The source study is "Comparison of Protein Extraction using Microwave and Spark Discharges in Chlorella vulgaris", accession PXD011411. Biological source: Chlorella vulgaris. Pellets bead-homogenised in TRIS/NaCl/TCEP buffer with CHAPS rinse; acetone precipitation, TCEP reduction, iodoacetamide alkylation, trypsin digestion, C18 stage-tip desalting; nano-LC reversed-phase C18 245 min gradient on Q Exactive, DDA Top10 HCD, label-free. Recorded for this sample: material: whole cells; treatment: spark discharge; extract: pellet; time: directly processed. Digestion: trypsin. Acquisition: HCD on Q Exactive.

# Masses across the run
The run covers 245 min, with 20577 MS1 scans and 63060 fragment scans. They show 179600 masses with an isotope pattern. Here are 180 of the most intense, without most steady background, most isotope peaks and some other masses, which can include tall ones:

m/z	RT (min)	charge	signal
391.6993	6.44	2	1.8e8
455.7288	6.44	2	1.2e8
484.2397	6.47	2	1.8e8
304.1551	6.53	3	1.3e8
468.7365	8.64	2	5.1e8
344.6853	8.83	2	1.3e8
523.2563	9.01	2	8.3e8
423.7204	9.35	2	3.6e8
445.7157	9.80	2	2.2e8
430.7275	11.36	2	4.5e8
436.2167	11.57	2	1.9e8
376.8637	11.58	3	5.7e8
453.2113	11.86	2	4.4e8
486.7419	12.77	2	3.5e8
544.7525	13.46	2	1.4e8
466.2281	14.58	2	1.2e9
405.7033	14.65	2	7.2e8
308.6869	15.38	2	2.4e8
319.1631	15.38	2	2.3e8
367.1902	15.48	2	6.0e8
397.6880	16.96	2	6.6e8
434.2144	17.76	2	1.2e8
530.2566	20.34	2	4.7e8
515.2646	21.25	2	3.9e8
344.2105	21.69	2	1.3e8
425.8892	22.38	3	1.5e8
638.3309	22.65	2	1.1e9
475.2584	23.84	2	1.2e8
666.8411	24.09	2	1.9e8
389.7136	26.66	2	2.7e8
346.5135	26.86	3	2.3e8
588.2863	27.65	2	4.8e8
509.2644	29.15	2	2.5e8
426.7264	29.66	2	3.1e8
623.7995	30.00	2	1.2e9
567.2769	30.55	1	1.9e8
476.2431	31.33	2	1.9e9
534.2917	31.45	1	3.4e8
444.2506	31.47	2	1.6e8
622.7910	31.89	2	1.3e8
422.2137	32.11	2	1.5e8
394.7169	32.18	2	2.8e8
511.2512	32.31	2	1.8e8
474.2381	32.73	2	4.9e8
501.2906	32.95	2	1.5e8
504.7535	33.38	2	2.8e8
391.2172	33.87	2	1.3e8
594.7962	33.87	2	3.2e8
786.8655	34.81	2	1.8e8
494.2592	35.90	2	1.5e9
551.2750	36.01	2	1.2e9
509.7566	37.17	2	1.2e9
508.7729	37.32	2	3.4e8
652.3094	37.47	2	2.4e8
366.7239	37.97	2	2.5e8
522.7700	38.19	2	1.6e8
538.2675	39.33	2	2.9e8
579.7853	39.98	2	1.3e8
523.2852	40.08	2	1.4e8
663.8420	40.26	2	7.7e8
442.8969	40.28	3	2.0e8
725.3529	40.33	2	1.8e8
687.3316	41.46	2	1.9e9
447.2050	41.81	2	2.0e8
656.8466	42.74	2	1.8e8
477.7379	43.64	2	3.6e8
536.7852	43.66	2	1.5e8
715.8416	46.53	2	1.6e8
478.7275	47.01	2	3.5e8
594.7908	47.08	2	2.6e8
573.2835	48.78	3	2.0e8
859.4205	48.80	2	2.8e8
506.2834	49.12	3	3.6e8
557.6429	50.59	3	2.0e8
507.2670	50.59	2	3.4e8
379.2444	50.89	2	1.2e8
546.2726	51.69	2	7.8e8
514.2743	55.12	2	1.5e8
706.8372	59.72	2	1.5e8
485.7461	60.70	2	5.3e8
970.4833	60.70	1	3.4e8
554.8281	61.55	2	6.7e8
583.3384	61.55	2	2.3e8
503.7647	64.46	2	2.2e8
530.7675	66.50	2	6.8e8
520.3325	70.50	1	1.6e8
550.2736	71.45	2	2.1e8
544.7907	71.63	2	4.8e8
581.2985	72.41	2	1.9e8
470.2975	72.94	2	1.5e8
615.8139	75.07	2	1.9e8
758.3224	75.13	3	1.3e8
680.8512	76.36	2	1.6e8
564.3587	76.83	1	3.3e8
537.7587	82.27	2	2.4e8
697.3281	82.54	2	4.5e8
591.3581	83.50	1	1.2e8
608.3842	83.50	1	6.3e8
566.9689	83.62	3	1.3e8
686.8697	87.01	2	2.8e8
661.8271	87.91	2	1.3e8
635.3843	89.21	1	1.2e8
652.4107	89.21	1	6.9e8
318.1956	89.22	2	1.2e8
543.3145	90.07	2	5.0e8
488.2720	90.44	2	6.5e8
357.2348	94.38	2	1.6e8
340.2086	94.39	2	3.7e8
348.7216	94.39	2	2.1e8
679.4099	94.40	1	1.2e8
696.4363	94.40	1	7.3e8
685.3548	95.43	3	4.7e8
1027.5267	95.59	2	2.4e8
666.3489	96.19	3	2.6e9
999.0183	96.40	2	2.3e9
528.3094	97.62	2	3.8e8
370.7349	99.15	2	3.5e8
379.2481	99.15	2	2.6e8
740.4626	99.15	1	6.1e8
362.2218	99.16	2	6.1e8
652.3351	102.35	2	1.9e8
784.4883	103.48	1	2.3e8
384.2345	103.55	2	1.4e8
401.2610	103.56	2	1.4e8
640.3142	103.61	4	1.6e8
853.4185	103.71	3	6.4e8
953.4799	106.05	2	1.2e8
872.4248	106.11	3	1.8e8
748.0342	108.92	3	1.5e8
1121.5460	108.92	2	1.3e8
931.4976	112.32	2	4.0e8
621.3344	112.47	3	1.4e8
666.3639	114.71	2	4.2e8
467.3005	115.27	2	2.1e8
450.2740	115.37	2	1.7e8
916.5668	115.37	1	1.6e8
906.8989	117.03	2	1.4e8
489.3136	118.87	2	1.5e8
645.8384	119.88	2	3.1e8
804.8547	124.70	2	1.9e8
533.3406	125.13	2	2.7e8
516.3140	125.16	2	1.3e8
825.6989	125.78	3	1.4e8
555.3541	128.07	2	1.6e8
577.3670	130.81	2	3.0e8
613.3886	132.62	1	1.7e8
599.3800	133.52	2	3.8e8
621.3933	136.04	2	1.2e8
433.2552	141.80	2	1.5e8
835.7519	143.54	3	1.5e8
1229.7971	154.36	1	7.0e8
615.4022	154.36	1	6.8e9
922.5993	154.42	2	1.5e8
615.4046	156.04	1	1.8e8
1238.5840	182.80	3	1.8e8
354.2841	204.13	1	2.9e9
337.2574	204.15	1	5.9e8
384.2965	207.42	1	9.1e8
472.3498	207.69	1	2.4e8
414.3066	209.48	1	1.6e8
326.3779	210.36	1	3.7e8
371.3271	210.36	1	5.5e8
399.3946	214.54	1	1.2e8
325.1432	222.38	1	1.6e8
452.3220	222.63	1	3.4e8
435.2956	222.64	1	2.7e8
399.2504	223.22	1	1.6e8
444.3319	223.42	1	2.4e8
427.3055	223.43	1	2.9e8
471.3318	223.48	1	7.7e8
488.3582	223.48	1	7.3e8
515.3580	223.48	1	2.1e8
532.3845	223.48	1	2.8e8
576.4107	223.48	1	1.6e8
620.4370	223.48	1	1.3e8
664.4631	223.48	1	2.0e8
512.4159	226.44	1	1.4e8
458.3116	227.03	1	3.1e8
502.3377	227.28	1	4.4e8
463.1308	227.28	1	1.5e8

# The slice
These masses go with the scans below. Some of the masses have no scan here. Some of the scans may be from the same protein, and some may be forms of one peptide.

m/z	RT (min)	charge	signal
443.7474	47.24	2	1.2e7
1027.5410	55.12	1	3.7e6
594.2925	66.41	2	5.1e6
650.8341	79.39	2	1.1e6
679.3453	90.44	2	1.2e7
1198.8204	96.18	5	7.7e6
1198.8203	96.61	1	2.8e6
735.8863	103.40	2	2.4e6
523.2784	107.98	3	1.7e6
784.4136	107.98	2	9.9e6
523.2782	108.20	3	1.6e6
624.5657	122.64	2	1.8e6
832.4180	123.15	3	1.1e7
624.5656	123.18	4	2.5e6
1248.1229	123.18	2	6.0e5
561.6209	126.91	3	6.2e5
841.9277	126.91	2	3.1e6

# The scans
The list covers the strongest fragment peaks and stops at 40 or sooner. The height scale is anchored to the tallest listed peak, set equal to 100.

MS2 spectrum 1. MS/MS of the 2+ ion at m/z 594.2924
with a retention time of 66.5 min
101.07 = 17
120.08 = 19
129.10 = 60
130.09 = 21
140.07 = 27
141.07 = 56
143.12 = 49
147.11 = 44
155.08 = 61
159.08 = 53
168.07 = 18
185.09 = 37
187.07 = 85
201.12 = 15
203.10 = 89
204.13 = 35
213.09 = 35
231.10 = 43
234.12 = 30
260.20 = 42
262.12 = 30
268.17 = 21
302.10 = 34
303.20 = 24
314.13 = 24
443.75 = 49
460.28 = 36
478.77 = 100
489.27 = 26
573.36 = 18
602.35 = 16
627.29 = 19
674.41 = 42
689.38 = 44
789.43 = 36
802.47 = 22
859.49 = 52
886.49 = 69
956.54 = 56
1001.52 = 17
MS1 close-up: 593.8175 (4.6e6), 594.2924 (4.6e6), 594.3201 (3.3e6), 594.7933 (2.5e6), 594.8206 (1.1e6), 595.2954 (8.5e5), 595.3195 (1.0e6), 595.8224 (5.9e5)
Marked peaks: y1 at 147.11, y2 at 260.20, y4 at 460.28, y5 at 573.36, y6 at 674.41, y7 at 789.43, y8 at 886.49, y8 2+ at 443.75, y9 at 1001.52, b2 at 187.07, b3 at 302.10, y1-H2O at 129.10, y1-NH3 at 130.09, a2 at 159.08, PDT internal at 314.13, PDTLAE internal at 627.29
Candidate peptides:
* ADDPDTLAELK (confidence 0.99)
Protein: Chlorophyll a-b binding protein, chloroplastic (D9Q98_002614, A0A9D4YZI8)

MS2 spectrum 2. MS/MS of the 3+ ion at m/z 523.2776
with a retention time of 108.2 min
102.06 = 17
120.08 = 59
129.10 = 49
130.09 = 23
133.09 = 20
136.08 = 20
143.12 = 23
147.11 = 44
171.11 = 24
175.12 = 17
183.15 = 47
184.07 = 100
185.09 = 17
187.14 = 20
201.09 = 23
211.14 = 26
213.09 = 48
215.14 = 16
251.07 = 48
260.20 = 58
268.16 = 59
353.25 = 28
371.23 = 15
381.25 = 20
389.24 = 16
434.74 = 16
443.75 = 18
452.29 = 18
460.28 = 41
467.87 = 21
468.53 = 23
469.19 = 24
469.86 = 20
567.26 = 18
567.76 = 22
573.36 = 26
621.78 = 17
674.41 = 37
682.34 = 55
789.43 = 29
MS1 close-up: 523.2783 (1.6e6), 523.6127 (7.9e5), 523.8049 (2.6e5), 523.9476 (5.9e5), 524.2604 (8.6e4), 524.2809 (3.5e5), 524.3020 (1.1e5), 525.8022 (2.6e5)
Compared with scan 1, the neutral mass is about 380.24 Da heavier. Shared peaks include that scan's y1, y2, y4, y5, y6, y7 and y8 2+. Shifted by that mass: that scan's b3 to 682.34 (b7 here).
Marked peaks: y1 at 147.11, y2 at 260.20, y3 at 389.24, y4 at 460.28, y5 at 573.36, y6 at 674.41, y7 at 789.43, y8 2+ at 443.75, b2 at 211.14, b3 at 268.16, b4 at 381.25, b5 at 452.29, b7 at 682.34, y1-H2O at 129.10, y1-NH3 at 130.09, y3-H2O at 371.23, y8-H2O 2+ at 434.74, a2 at 183.15, a4 at 353.25, LG-CO internal at 143.12, LG internal at 171.11, DP-CO internal at 185.09, TL-CO internal at 187.14, AE internal at 201.09, DP internal at 213.09, TL internal at 215.14, immonium E at 102.06
Candidate peptides:
* PLGLADDPDTLAELK (confidence 0.99)
Protein: Chlorophyll a-b binding protein, chloroplastic (D9Q98_002614, A0A9D4YZI8)

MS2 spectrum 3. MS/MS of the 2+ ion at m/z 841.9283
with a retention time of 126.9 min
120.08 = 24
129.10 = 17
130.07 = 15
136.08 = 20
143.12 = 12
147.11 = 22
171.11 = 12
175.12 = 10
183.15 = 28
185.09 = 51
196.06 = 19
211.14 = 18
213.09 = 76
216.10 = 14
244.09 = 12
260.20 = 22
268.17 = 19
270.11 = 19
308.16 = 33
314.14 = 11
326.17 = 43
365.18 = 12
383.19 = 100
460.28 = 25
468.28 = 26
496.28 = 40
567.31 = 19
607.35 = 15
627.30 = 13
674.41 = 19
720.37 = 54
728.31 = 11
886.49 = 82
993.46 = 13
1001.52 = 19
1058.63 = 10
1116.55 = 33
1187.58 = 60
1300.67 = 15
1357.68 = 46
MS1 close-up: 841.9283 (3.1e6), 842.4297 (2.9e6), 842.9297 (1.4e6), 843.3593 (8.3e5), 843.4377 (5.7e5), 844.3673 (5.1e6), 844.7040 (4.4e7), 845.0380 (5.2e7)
Against scan 2, this peptide measures about 115.03 Da heavier. Recurring here: that scan's y1, y2, y4 and y6. Shifted by that mass: scan 2's b2 to 326.17 (b3 here), b3 to 383.19 (b4 here), b4 to 496.28 (b5 here), b5 to 567.31 (b6 here).
Marked peaks: y1 at 147.11, y2 at 260.20, y4 at 460.28, y6 at 674.41, y8 at 886.49, y9 at 1001.52, y10 at 1116.55, y11 at 1187.58, y12 at 1300.67, y13 at 1357.68, b2 at 213.09, b3 at 326.17, b4 at 383.19, b5 at 496.28, b6 at 567.31, y1-H2O at 129.10, b3-H2O at 308.16, b4-H2O at 365.18, a2 at 185.09, a5 at 468.28, LG-CO internal at 143.12, LG internal at 171.11, PL-CO internal at 183.15, PL internal at 211.14, PLG internal at 268.17, PDT internal at 314.14, PDTLAE internal at 627.30
Candidate peptides:
* DPLGLADDPDTLAELK (confidence 0.99)
Protein: Chlorophyll a-b binding protein, chloroplastic (D9Q98_002614, A0A9D4YZI8)

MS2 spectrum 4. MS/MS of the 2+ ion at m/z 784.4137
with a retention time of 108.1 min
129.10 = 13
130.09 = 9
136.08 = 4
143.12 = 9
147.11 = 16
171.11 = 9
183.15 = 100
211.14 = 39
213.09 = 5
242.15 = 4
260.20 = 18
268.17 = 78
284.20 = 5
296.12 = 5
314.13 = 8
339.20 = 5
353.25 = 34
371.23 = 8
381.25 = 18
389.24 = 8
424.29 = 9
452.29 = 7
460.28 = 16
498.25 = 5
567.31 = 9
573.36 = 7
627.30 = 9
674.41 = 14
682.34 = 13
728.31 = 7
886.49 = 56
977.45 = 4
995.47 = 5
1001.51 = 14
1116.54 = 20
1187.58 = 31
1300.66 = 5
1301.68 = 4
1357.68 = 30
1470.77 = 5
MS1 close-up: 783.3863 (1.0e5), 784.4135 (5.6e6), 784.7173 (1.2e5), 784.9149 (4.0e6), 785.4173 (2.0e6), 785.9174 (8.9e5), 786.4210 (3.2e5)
Same neutral mass as scan 2, at another charge and at about the same time. Shared peaks include that scan's b5, b7, y1, y2, y3, y4, y5 and y6.
Marked peaks: y1 at 147.11, y2 at 260.20, y3 at 389.24, y4 at 460.28, y5 at 573.36, y6 at 674.41, y8 at 886.49, y9 at 1001.51, y10 at 1116.54, y11 at 1187.58, y12 at 1300.66, y13 at 1357.68, y14 at 1470.77, b2 at 211.14, b3 at 268.17, b4 at 381.25, b5 at 452.29, b6 at 567.31, b7 at 682.34, b10 at 995.47, y1-H2O at 129.10, y1-NH3 at 130.09, y3-H2O at 371.23, b10-H2O at 977.45, a2 at 183.15, a4 at 353.25, a5 at 424.29, LG-CO internal at 143.12, LG internal at 171.11, DP internal at 213.09, GLA internal at 242.15, LGL internal at 284.20, PDT-H2O internal at 296.12, PDT internal at 314.13, PDTLA internal at 498.25, PDTLAE internal at 627.30
Candidate peptides:
* PLGLADDPDTLAELK (confidence 0.99)
Protein: Chlorophyll a-b binding protein, chloroplastic (D9Q98_002614, A0A9D4YZI8)

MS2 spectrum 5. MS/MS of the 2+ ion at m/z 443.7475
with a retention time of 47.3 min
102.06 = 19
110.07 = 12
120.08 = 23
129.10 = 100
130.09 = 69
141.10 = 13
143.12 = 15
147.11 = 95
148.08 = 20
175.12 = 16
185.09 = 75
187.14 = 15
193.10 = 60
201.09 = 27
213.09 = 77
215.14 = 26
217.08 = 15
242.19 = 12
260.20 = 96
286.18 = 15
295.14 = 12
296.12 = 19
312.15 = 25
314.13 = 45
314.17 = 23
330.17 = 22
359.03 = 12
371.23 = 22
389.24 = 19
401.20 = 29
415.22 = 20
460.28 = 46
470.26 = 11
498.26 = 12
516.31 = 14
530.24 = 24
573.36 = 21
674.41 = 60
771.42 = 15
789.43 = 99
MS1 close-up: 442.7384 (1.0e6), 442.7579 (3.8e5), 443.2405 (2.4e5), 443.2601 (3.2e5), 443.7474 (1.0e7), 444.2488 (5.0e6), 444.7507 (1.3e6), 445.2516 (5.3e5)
Relative to scan 1, the neutral mass is about 301.09 Da lighter. Shared peaks include scan 1's y1, y2, y4, y5, y6 and y7.
Marked peaks: y1 at 147.11, y2 at 260.20, y3 at 389.24, y4 at 460.28, y5 at 573.36, y6 at 674.41, y7 at 789.43, b2 at 213.09, b3 at 314.13, b5 at 498.26, y1-H2O at 129.10, y1-NH3 at 130.09, y2-H2O at 242.19, y3-H2O at 371.23, y7-H2O at 771.42, b3-H2O at 296.12, a2 at 185.09, a5 at 470.26, TL-CO internal at 187.14, AE internal at 201.09, TL internal at 215.14, DT internal at 217.08, TLA internal at 286.18, DTL-H2O internal at 312.15, LAE internal at 314.17, DTL internal at 330.17, DTLA internal at 401.20, TLAE internal at 415.22, immonium E at 102.06
Candidate peptides:
* PDTLAELK (confidence 0.99)
Protein: Chlorophyll a-b binding protein, chloroplastic (D9Q98_002614, A0A9D4YZI8)

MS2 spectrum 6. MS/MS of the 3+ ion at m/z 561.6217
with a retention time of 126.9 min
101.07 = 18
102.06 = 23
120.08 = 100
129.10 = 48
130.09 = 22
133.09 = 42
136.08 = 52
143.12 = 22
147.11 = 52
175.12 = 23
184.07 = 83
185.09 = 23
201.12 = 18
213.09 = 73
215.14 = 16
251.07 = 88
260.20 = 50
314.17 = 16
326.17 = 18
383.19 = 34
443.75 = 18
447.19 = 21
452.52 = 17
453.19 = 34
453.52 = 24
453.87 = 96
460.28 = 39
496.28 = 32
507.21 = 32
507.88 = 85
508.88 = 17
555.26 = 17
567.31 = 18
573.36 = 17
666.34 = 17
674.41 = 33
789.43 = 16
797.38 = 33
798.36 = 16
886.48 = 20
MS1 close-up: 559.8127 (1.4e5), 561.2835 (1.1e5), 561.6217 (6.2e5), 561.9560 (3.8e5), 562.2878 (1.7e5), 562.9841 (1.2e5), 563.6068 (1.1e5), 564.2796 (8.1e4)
The same neutral mass as scan 3, in a different charge state and at about the same time. Shared peaks include scan 3's b4, b5, b6, y1, y2, y4, y6 and y8.
Marked peaks: y1 at 147.11, y2 at 260.20, y4 at 460.28, y5 at 573.36, y6 at 674.41, y7 at 789.43, y8 at 886.48, y8 2+ at 443.75, b2 at 213.09, b3 at 326.17, b4 at 383.19, b5 at 496.28, b6 at 567.31, y1-H2O at 129.10, y1-NH3 at 130.09, a2 at 185.09, LAE internal at 314.17, immonium E at 102.06
Candidate peptides:
* DPLGLADDPDTLAELK (confidence 0.99)
Protein: Chlorophyll a-b binding protein, chloroplastic (D9Q98_002614, A0A9D4YZI8)

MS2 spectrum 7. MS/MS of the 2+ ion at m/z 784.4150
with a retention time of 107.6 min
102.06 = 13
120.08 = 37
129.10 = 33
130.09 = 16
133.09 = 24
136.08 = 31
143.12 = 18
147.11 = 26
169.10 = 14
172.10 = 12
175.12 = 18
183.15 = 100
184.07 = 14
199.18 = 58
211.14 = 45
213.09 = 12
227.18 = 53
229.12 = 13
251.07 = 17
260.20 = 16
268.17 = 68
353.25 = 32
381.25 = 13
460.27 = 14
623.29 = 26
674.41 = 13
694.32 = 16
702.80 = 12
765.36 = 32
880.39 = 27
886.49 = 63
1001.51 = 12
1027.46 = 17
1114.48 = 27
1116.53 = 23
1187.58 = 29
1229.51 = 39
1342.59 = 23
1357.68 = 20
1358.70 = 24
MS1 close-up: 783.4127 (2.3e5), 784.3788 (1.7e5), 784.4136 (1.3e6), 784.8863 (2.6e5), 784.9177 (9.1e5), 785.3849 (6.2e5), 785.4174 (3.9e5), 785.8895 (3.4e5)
The same precursor as scan 4. Shared peaks include that scan's y2, y4, y6, y8, y9, y10, y11 and y13.
Marked peaks: y1 at 147.11, y2 at 260.20, y4 at 460.27, y6 at 674.41, y8 at 886.49, y9 at 1001.51, y10 at 1116.53, y11 at 1187.58, y13 at 1357.68, b2 at 211.14, b3 at 268.17, b4 at 381.25, y1-H2O at 129.10, y1-NH3 at 130.09, a2 at 183.15, a4 at 353.25, DP internal at 213.09, immonium E at 102.06, y13 13C at 1358.70
Candidate peptides:
* PLGLADDPDTLAELK (confidence 0.99)
Protein: Chlorophyll a-b binding protein, chloroplastic (D9Q98_002614, A0A9D4YZI8)

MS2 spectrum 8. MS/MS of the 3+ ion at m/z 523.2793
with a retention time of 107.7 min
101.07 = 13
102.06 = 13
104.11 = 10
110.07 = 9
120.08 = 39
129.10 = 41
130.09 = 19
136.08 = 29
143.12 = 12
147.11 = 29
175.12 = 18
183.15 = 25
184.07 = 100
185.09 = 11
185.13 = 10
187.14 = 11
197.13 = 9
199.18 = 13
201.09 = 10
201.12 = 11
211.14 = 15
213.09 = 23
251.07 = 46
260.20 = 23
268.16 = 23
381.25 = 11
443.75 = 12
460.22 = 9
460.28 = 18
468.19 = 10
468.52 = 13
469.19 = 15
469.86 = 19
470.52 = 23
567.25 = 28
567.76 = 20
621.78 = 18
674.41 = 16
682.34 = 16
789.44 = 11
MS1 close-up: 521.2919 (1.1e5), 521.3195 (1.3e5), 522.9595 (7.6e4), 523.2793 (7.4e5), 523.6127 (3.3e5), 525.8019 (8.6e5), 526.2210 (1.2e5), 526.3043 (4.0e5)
Same neutral mass as scan 7, in a different charge state and at about the same time. Shared peaks include that scan's b2, b3, b4, y1, y2, y4 and y6.
Marked peaks: y1 at 147.11, y2 at 260.20, y4 at 460.28, y6 at 674.41, y7 at 789.44, y8 2+ at 443.75, b2 at 211.14, b3 at 268.16, b4 at 381.25, b7 at 682.34, y1-H2O at 129.10, y1-NH3 at 130.09, a2 at 183.15, immonium E at 102.06
Candidate peptides:
* PLGLADDPDTLAELK (confidence 0.99)
Protein: Chlorophyll a-b binding protein, chloroplastic (D9Q98_002614, A0A9D4YZI8)

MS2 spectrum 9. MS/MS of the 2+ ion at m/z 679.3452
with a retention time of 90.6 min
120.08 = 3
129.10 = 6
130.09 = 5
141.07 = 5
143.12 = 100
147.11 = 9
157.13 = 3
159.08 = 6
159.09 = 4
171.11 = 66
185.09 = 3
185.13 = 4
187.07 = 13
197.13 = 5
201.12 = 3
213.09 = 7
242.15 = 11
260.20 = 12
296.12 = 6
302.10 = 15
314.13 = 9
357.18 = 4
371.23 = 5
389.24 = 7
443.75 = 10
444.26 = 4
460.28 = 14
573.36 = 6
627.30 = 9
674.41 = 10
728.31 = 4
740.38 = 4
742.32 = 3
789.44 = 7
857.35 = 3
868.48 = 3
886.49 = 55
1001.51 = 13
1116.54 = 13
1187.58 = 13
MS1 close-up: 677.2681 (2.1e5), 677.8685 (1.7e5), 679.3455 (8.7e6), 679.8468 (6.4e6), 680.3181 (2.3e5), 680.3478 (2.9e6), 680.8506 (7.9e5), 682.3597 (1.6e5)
Relative to scan 1, the neutral mass is about 170.11 Da heavier. Shared peaks include that scan's y2, y4, y5, y6, y7, y8, y8 2+ and y9. Moved by the same mass: scan 1's b2 to 357.18 (b4 here).
Marked peaks: y1 at 147.11, y2 at 260.20, y3 at 389.24, y4 at 460.28, y5 at 573.36, y6 at 674.41, y7 at 789.44, y8 at 886.49, y8 2+ at 443.75, y9 at 1001.51, y10 at 1116.54, y11 at 1187.58, b2 at 171.11, b3 at 242.15, b4 at 357.18, y1-H2O at 129.10, y1-NH3 at 130.09, y3-H2O at 371.23, y8-H2O at 868.48, a2 at 143.12, LA-CO internal at 157.13, AD-CO internal at 159.08, DP-CO internal at 185.09, LA internal at 185.13, AD internal at 187.07, DP internal at 213.09, PDT-H2O internal at 296.12, ADD internal at 302.10, PDT internal at 314.13, PDTLAE internal at 627.30
Candidate peptides:
* GLADDPDTLAELK (confidence 0.99)
Protein: Chlorophyll a-b binding protein, chloroplastic (D9Q98_002614, A0A9D4YZI8)

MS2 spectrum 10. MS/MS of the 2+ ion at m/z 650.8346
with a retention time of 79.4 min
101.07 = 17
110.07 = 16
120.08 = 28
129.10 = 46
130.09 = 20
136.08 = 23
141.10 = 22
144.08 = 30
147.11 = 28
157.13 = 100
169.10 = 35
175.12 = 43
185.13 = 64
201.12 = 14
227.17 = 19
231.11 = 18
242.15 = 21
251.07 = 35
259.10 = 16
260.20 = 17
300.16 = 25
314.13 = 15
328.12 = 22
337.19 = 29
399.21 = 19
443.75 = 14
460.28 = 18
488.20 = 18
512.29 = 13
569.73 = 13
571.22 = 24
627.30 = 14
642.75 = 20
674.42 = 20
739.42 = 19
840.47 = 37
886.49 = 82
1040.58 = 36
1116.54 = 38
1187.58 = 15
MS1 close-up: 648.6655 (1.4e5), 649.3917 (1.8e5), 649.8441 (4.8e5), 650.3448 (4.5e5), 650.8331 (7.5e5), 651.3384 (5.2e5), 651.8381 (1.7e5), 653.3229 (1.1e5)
Against scan 9, the neutral mass is about 57.02 Da lighter. Recurring here: that scan's y1, y2, y4, y8, y8 2+, y10 and y11. Shifted by that mass: scan 9's b3 to 185.13 (b2 here), b4 to 300.16 (b3 here).
Marked peaks: y1 at 147.11, y2 at 260.20, y4 at 460.28, y8 at 886.49, y8 2+ at 443.75, y10 at 1116.54, y11 at 1187.58, b2 at 185.13, b3 at 300.16, y1-H2O at 129.10, y1-NH3 at 130.09, a2 at 157.13, PDT internal at 314.13, PDTLAE internal at 627.30
Candidate peptides:
* LADDPDTLAELK (confidence 0.99)
Protein: Chlorophyll a-b binding protein, chloroplastic (D9Q98_002614, A0A9D4YZI8)

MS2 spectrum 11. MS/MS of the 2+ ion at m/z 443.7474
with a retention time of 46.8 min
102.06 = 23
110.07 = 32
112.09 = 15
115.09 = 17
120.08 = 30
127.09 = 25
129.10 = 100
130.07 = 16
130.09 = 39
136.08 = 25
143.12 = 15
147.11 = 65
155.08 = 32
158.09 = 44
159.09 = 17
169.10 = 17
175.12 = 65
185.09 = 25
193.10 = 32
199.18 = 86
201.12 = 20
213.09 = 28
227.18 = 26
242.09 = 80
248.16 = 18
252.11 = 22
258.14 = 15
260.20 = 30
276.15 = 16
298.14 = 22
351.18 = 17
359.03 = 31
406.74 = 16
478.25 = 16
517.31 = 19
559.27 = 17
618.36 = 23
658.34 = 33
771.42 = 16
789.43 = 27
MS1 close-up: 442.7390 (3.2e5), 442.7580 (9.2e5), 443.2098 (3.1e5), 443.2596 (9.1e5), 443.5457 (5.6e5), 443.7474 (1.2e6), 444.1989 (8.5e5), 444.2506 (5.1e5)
The same precursor as scan 5. The peaks in common include that scan's b2, y1, y2 and y7.
Marked peaks: y1 at 147.11, y2 at 260.20, y7 at 789.43, b2 at 213.09, y1-H2O at 129.10, y1-NH3 at 130.09, y7-H2O at 771.42, a2 at 185.09, immonium E at 102.06
Candidate peptides:
* PDTLAELK (confidence 0.98)
Protein: Chlorophyll a-b binding protein, chloroplastic (D9Q98_002614, A0A9D4YZI8)

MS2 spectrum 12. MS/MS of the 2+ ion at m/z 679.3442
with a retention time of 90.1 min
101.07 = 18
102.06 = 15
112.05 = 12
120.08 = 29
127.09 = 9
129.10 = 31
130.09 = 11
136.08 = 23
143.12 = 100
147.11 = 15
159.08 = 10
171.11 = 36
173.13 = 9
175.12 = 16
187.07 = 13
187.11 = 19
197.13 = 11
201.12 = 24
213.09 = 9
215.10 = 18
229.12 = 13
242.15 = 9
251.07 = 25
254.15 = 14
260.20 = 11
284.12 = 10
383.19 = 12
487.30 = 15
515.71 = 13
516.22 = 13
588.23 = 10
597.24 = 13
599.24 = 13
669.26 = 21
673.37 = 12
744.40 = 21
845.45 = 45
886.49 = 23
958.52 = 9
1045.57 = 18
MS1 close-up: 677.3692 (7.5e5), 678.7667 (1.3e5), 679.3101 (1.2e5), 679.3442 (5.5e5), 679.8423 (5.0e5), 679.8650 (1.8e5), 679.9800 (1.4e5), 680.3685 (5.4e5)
Same precursor as scan 9. Recurring here: that scan's b2, b3, y1, y2 and y8.
Marked peaks: y1 at 147.11, y2 at 260.20, y8 at 886.49, b2 at 171.11, b3 at 242.15, y1-H2O at 129.10, y1-NH3 at 130.09, a2 at 143.12, immonium E at 102.06
Candidate peptides:
* GLADDPDTLAELK (confidence 0.85)
Protein: Chlorophyll a-b binding protein, chloroplastic (D9Q98_002614, A0A9D4YZI8)

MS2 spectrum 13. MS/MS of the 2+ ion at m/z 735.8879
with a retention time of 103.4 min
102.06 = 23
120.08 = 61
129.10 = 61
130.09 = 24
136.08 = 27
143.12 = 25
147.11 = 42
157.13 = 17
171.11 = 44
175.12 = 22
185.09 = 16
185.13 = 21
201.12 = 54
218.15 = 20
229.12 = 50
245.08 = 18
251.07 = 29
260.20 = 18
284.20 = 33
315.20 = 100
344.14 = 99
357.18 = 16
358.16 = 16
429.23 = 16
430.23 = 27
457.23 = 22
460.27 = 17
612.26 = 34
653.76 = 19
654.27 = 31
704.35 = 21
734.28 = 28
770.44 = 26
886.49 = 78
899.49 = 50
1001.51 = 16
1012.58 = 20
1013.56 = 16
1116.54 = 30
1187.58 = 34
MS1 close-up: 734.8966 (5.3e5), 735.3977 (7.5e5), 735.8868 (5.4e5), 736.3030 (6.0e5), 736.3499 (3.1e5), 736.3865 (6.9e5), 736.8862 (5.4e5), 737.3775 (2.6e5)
Against scan 2, this peptide measures about 97.05 Da lighter. Recurring here: scan 2's y1, y2 and y4. Moved by the same mass: scan 2's b3 to 171.11 (b2 here), b4 to 284.20 (b3 here).
Marked peaks: y1 at 147.11, y2 at 260.20, y4 at 460.27, y8 at 886.49, y9 at 1001.51, y10 at 1116.54, y11 at 1187.58, b2 at 171.11, b3 at 284.20, y1-H2O at 129.10, y1-NH3 at 130.09, a2 at 143.12, GLAD internal at 357.18, immonium E at 102.06
Candidate peptides:
* LGLADDPDTLAELK (confidence 0.99)
Protein: Chlorophyll a-b binding protein, chloroplastic (D9Q98_002614, A0A9D4YZI8)

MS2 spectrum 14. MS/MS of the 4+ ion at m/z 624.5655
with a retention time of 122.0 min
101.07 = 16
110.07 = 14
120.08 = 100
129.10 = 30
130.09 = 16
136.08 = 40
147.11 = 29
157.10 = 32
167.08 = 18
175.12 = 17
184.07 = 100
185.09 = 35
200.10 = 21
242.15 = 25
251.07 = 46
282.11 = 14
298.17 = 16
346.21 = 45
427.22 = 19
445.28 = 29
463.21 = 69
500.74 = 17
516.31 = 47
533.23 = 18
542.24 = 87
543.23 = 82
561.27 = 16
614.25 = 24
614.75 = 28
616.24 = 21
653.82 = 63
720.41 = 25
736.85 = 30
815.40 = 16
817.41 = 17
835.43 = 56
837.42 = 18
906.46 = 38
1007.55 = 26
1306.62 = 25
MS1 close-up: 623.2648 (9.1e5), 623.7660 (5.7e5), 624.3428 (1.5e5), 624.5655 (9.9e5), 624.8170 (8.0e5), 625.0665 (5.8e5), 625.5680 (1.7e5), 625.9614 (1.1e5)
Marked peaks: y1 at 147.11, y3 at 346.21, y4 at 445.28, y5 at 516.31, y7 at 720.41, y8 at 835.43, y9 at 906.46, b2 at 185.09, b3 at 298.17, b4 at 427.22, b12 at 1306.62, b12 2+ at 653.82, y1-H2O at 129.10, y1-NH3 at 130.09, b2-H2O at 167.08, b14-H2O 2+ at 736.85, a2 at 157.10, AQ internal at 200.10, AVA internal at 242.15, immonium Q at 101.07, immonium H at 110.07, immonium F at 120.08
Candidate peptides:
* SPLENLSEHLADPSVAN(deam)GFAVAQK (confidence 0.90)
Protein: Chlorophyll a-b binding protein, chloroplastic (D9Q98_002614, A0A9D4YZI8)

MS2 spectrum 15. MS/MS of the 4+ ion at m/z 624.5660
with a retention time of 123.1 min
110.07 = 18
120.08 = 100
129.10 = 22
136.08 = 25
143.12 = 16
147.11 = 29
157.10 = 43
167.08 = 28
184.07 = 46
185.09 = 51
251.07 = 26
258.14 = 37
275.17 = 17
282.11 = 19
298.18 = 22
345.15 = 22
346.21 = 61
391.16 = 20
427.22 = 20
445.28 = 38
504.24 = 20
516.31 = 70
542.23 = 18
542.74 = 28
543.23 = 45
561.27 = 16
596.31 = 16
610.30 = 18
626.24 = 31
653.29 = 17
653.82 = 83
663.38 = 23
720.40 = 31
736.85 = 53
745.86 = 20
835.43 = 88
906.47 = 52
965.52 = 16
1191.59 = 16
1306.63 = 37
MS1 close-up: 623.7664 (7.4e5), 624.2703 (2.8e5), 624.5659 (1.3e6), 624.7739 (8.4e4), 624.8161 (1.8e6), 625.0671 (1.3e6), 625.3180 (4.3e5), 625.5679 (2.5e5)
Same precursor as scan 14. Shared peaks include that scan's b12 2+, y1, y3, y4, y5, y7, y8 and y9.
Marked peaks: y1 at 147.11, y2 at 275.17, y3 at 346.21, y4 at 445.28, y5 at 516.31, y6 at 663.38, y7 at 720.40, y8 at 835.43, y9 at 906.47, b2 at 185.09, b3 at 298.18, b4 at 427.22, b9 2+ at 504.24, b11 at 1191.59, b12 at 1306.63, b12 2+ at 653.82, b14 2+ at 745.86, y1-H2O at 129.10, y2-NH3 at 258.14, b2-H2O at 167.08, b14-H2O 2+ at 736.85, a2 at 157.10, AN(deam)GF internal at 391.16, immonium H at 110.07, immonium F at 120.08
Candidate peptides:
* SPLENLSEHLADPSVAN(deam)GFAVAQK (confidence 0.90)
Protein: Chlorophyll a-b binding protein, chloroplastic (D9Q98_002614, A0A9D4YZI8)

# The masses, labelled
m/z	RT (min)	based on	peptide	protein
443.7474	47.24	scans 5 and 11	PDTLAELK	Chlorophyll a-b binding protein, chloroplastic (A0A9D4YZI8)
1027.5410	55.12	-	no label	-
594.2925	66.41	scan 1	ADDPDTLAELK	Chlorophyll a-b binding protein, chloroplastic (A0A9D4YZI8)
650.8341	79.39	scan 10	LADDPDTLAELK	Chlorophyll a-b binding protein, chloroplastic (A0A9D4YZI8)
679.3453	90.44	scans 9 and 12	GLADDPDTLAELK	Chlorophyll a-b binding protein, chloroplastic (A0A9D4YZI8)
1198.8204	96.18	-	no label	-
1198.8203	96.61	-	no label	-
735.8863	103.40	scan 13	LGLADDPDTLAELK	Chlorophyll a-b binding protein, chloroplastic (A0A9D4YZI8)
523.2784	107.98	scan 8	PLGLADDPDTLAELK	Chlorophyll a-b binding protein, chloroplastic (A0A9D4YZI8)
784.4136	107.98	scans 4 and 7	PLGLADDPDTLAELK	Chlorophyll a-b binding protein, chloroplastic (A0A9D4YZI8)
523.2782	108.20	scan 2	PLGLADDPDTLAELK	Chlorophyll a-b binding protein, chloroplastic (A0A9D4YZI8)
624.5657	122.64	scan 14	SPLENLSEHLADPSVAN(deam)GFAVAQK	Chlorophyll a-b binding protein, chloroplastic (A0A9D4YZI8)
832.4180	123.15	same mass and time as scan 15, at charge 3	SPLENLSEHLADPSVAN(deam)GFAVAQK	Chlorophyll a-b binding protein, chloroplastic (A0A9D4YZI8)
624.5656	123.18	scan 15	SPLENLSEHLADPSVAN(deam)GFAVAQK	Chlorophyll a-b binding protein, chloroplastic (A0A9D4YZI8)
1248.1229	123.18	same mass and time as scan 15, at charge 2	SPLENLSEHLADPSVAN(deam)GFAVAQK	Chlorophyll a-b binding protein, chloroplastic (A0A9D4YZI8)
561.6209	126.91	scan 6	DPLGLADDPDTLAELK	Chlorophyll a-b binding protein, chloroplastic (A0A9D4YZI8)
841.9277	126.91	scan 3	DPLGLADDPDTLAELK	Chlorophyll a-b binding protein, chloroplastic (A0A9D4YZI8)

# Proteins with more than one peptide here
- Scans 1, 2, 3, 4, 5, 6, 7, 8, 9, 10, 11, 12, 13, 14 and 15: 8 peptides of Chlorophyll a-b binding protein, chloroplastic (D9Q98_002614, A0A9D4YZI8). These scans cover residues 182-197 and 224-247 of its 252 residues.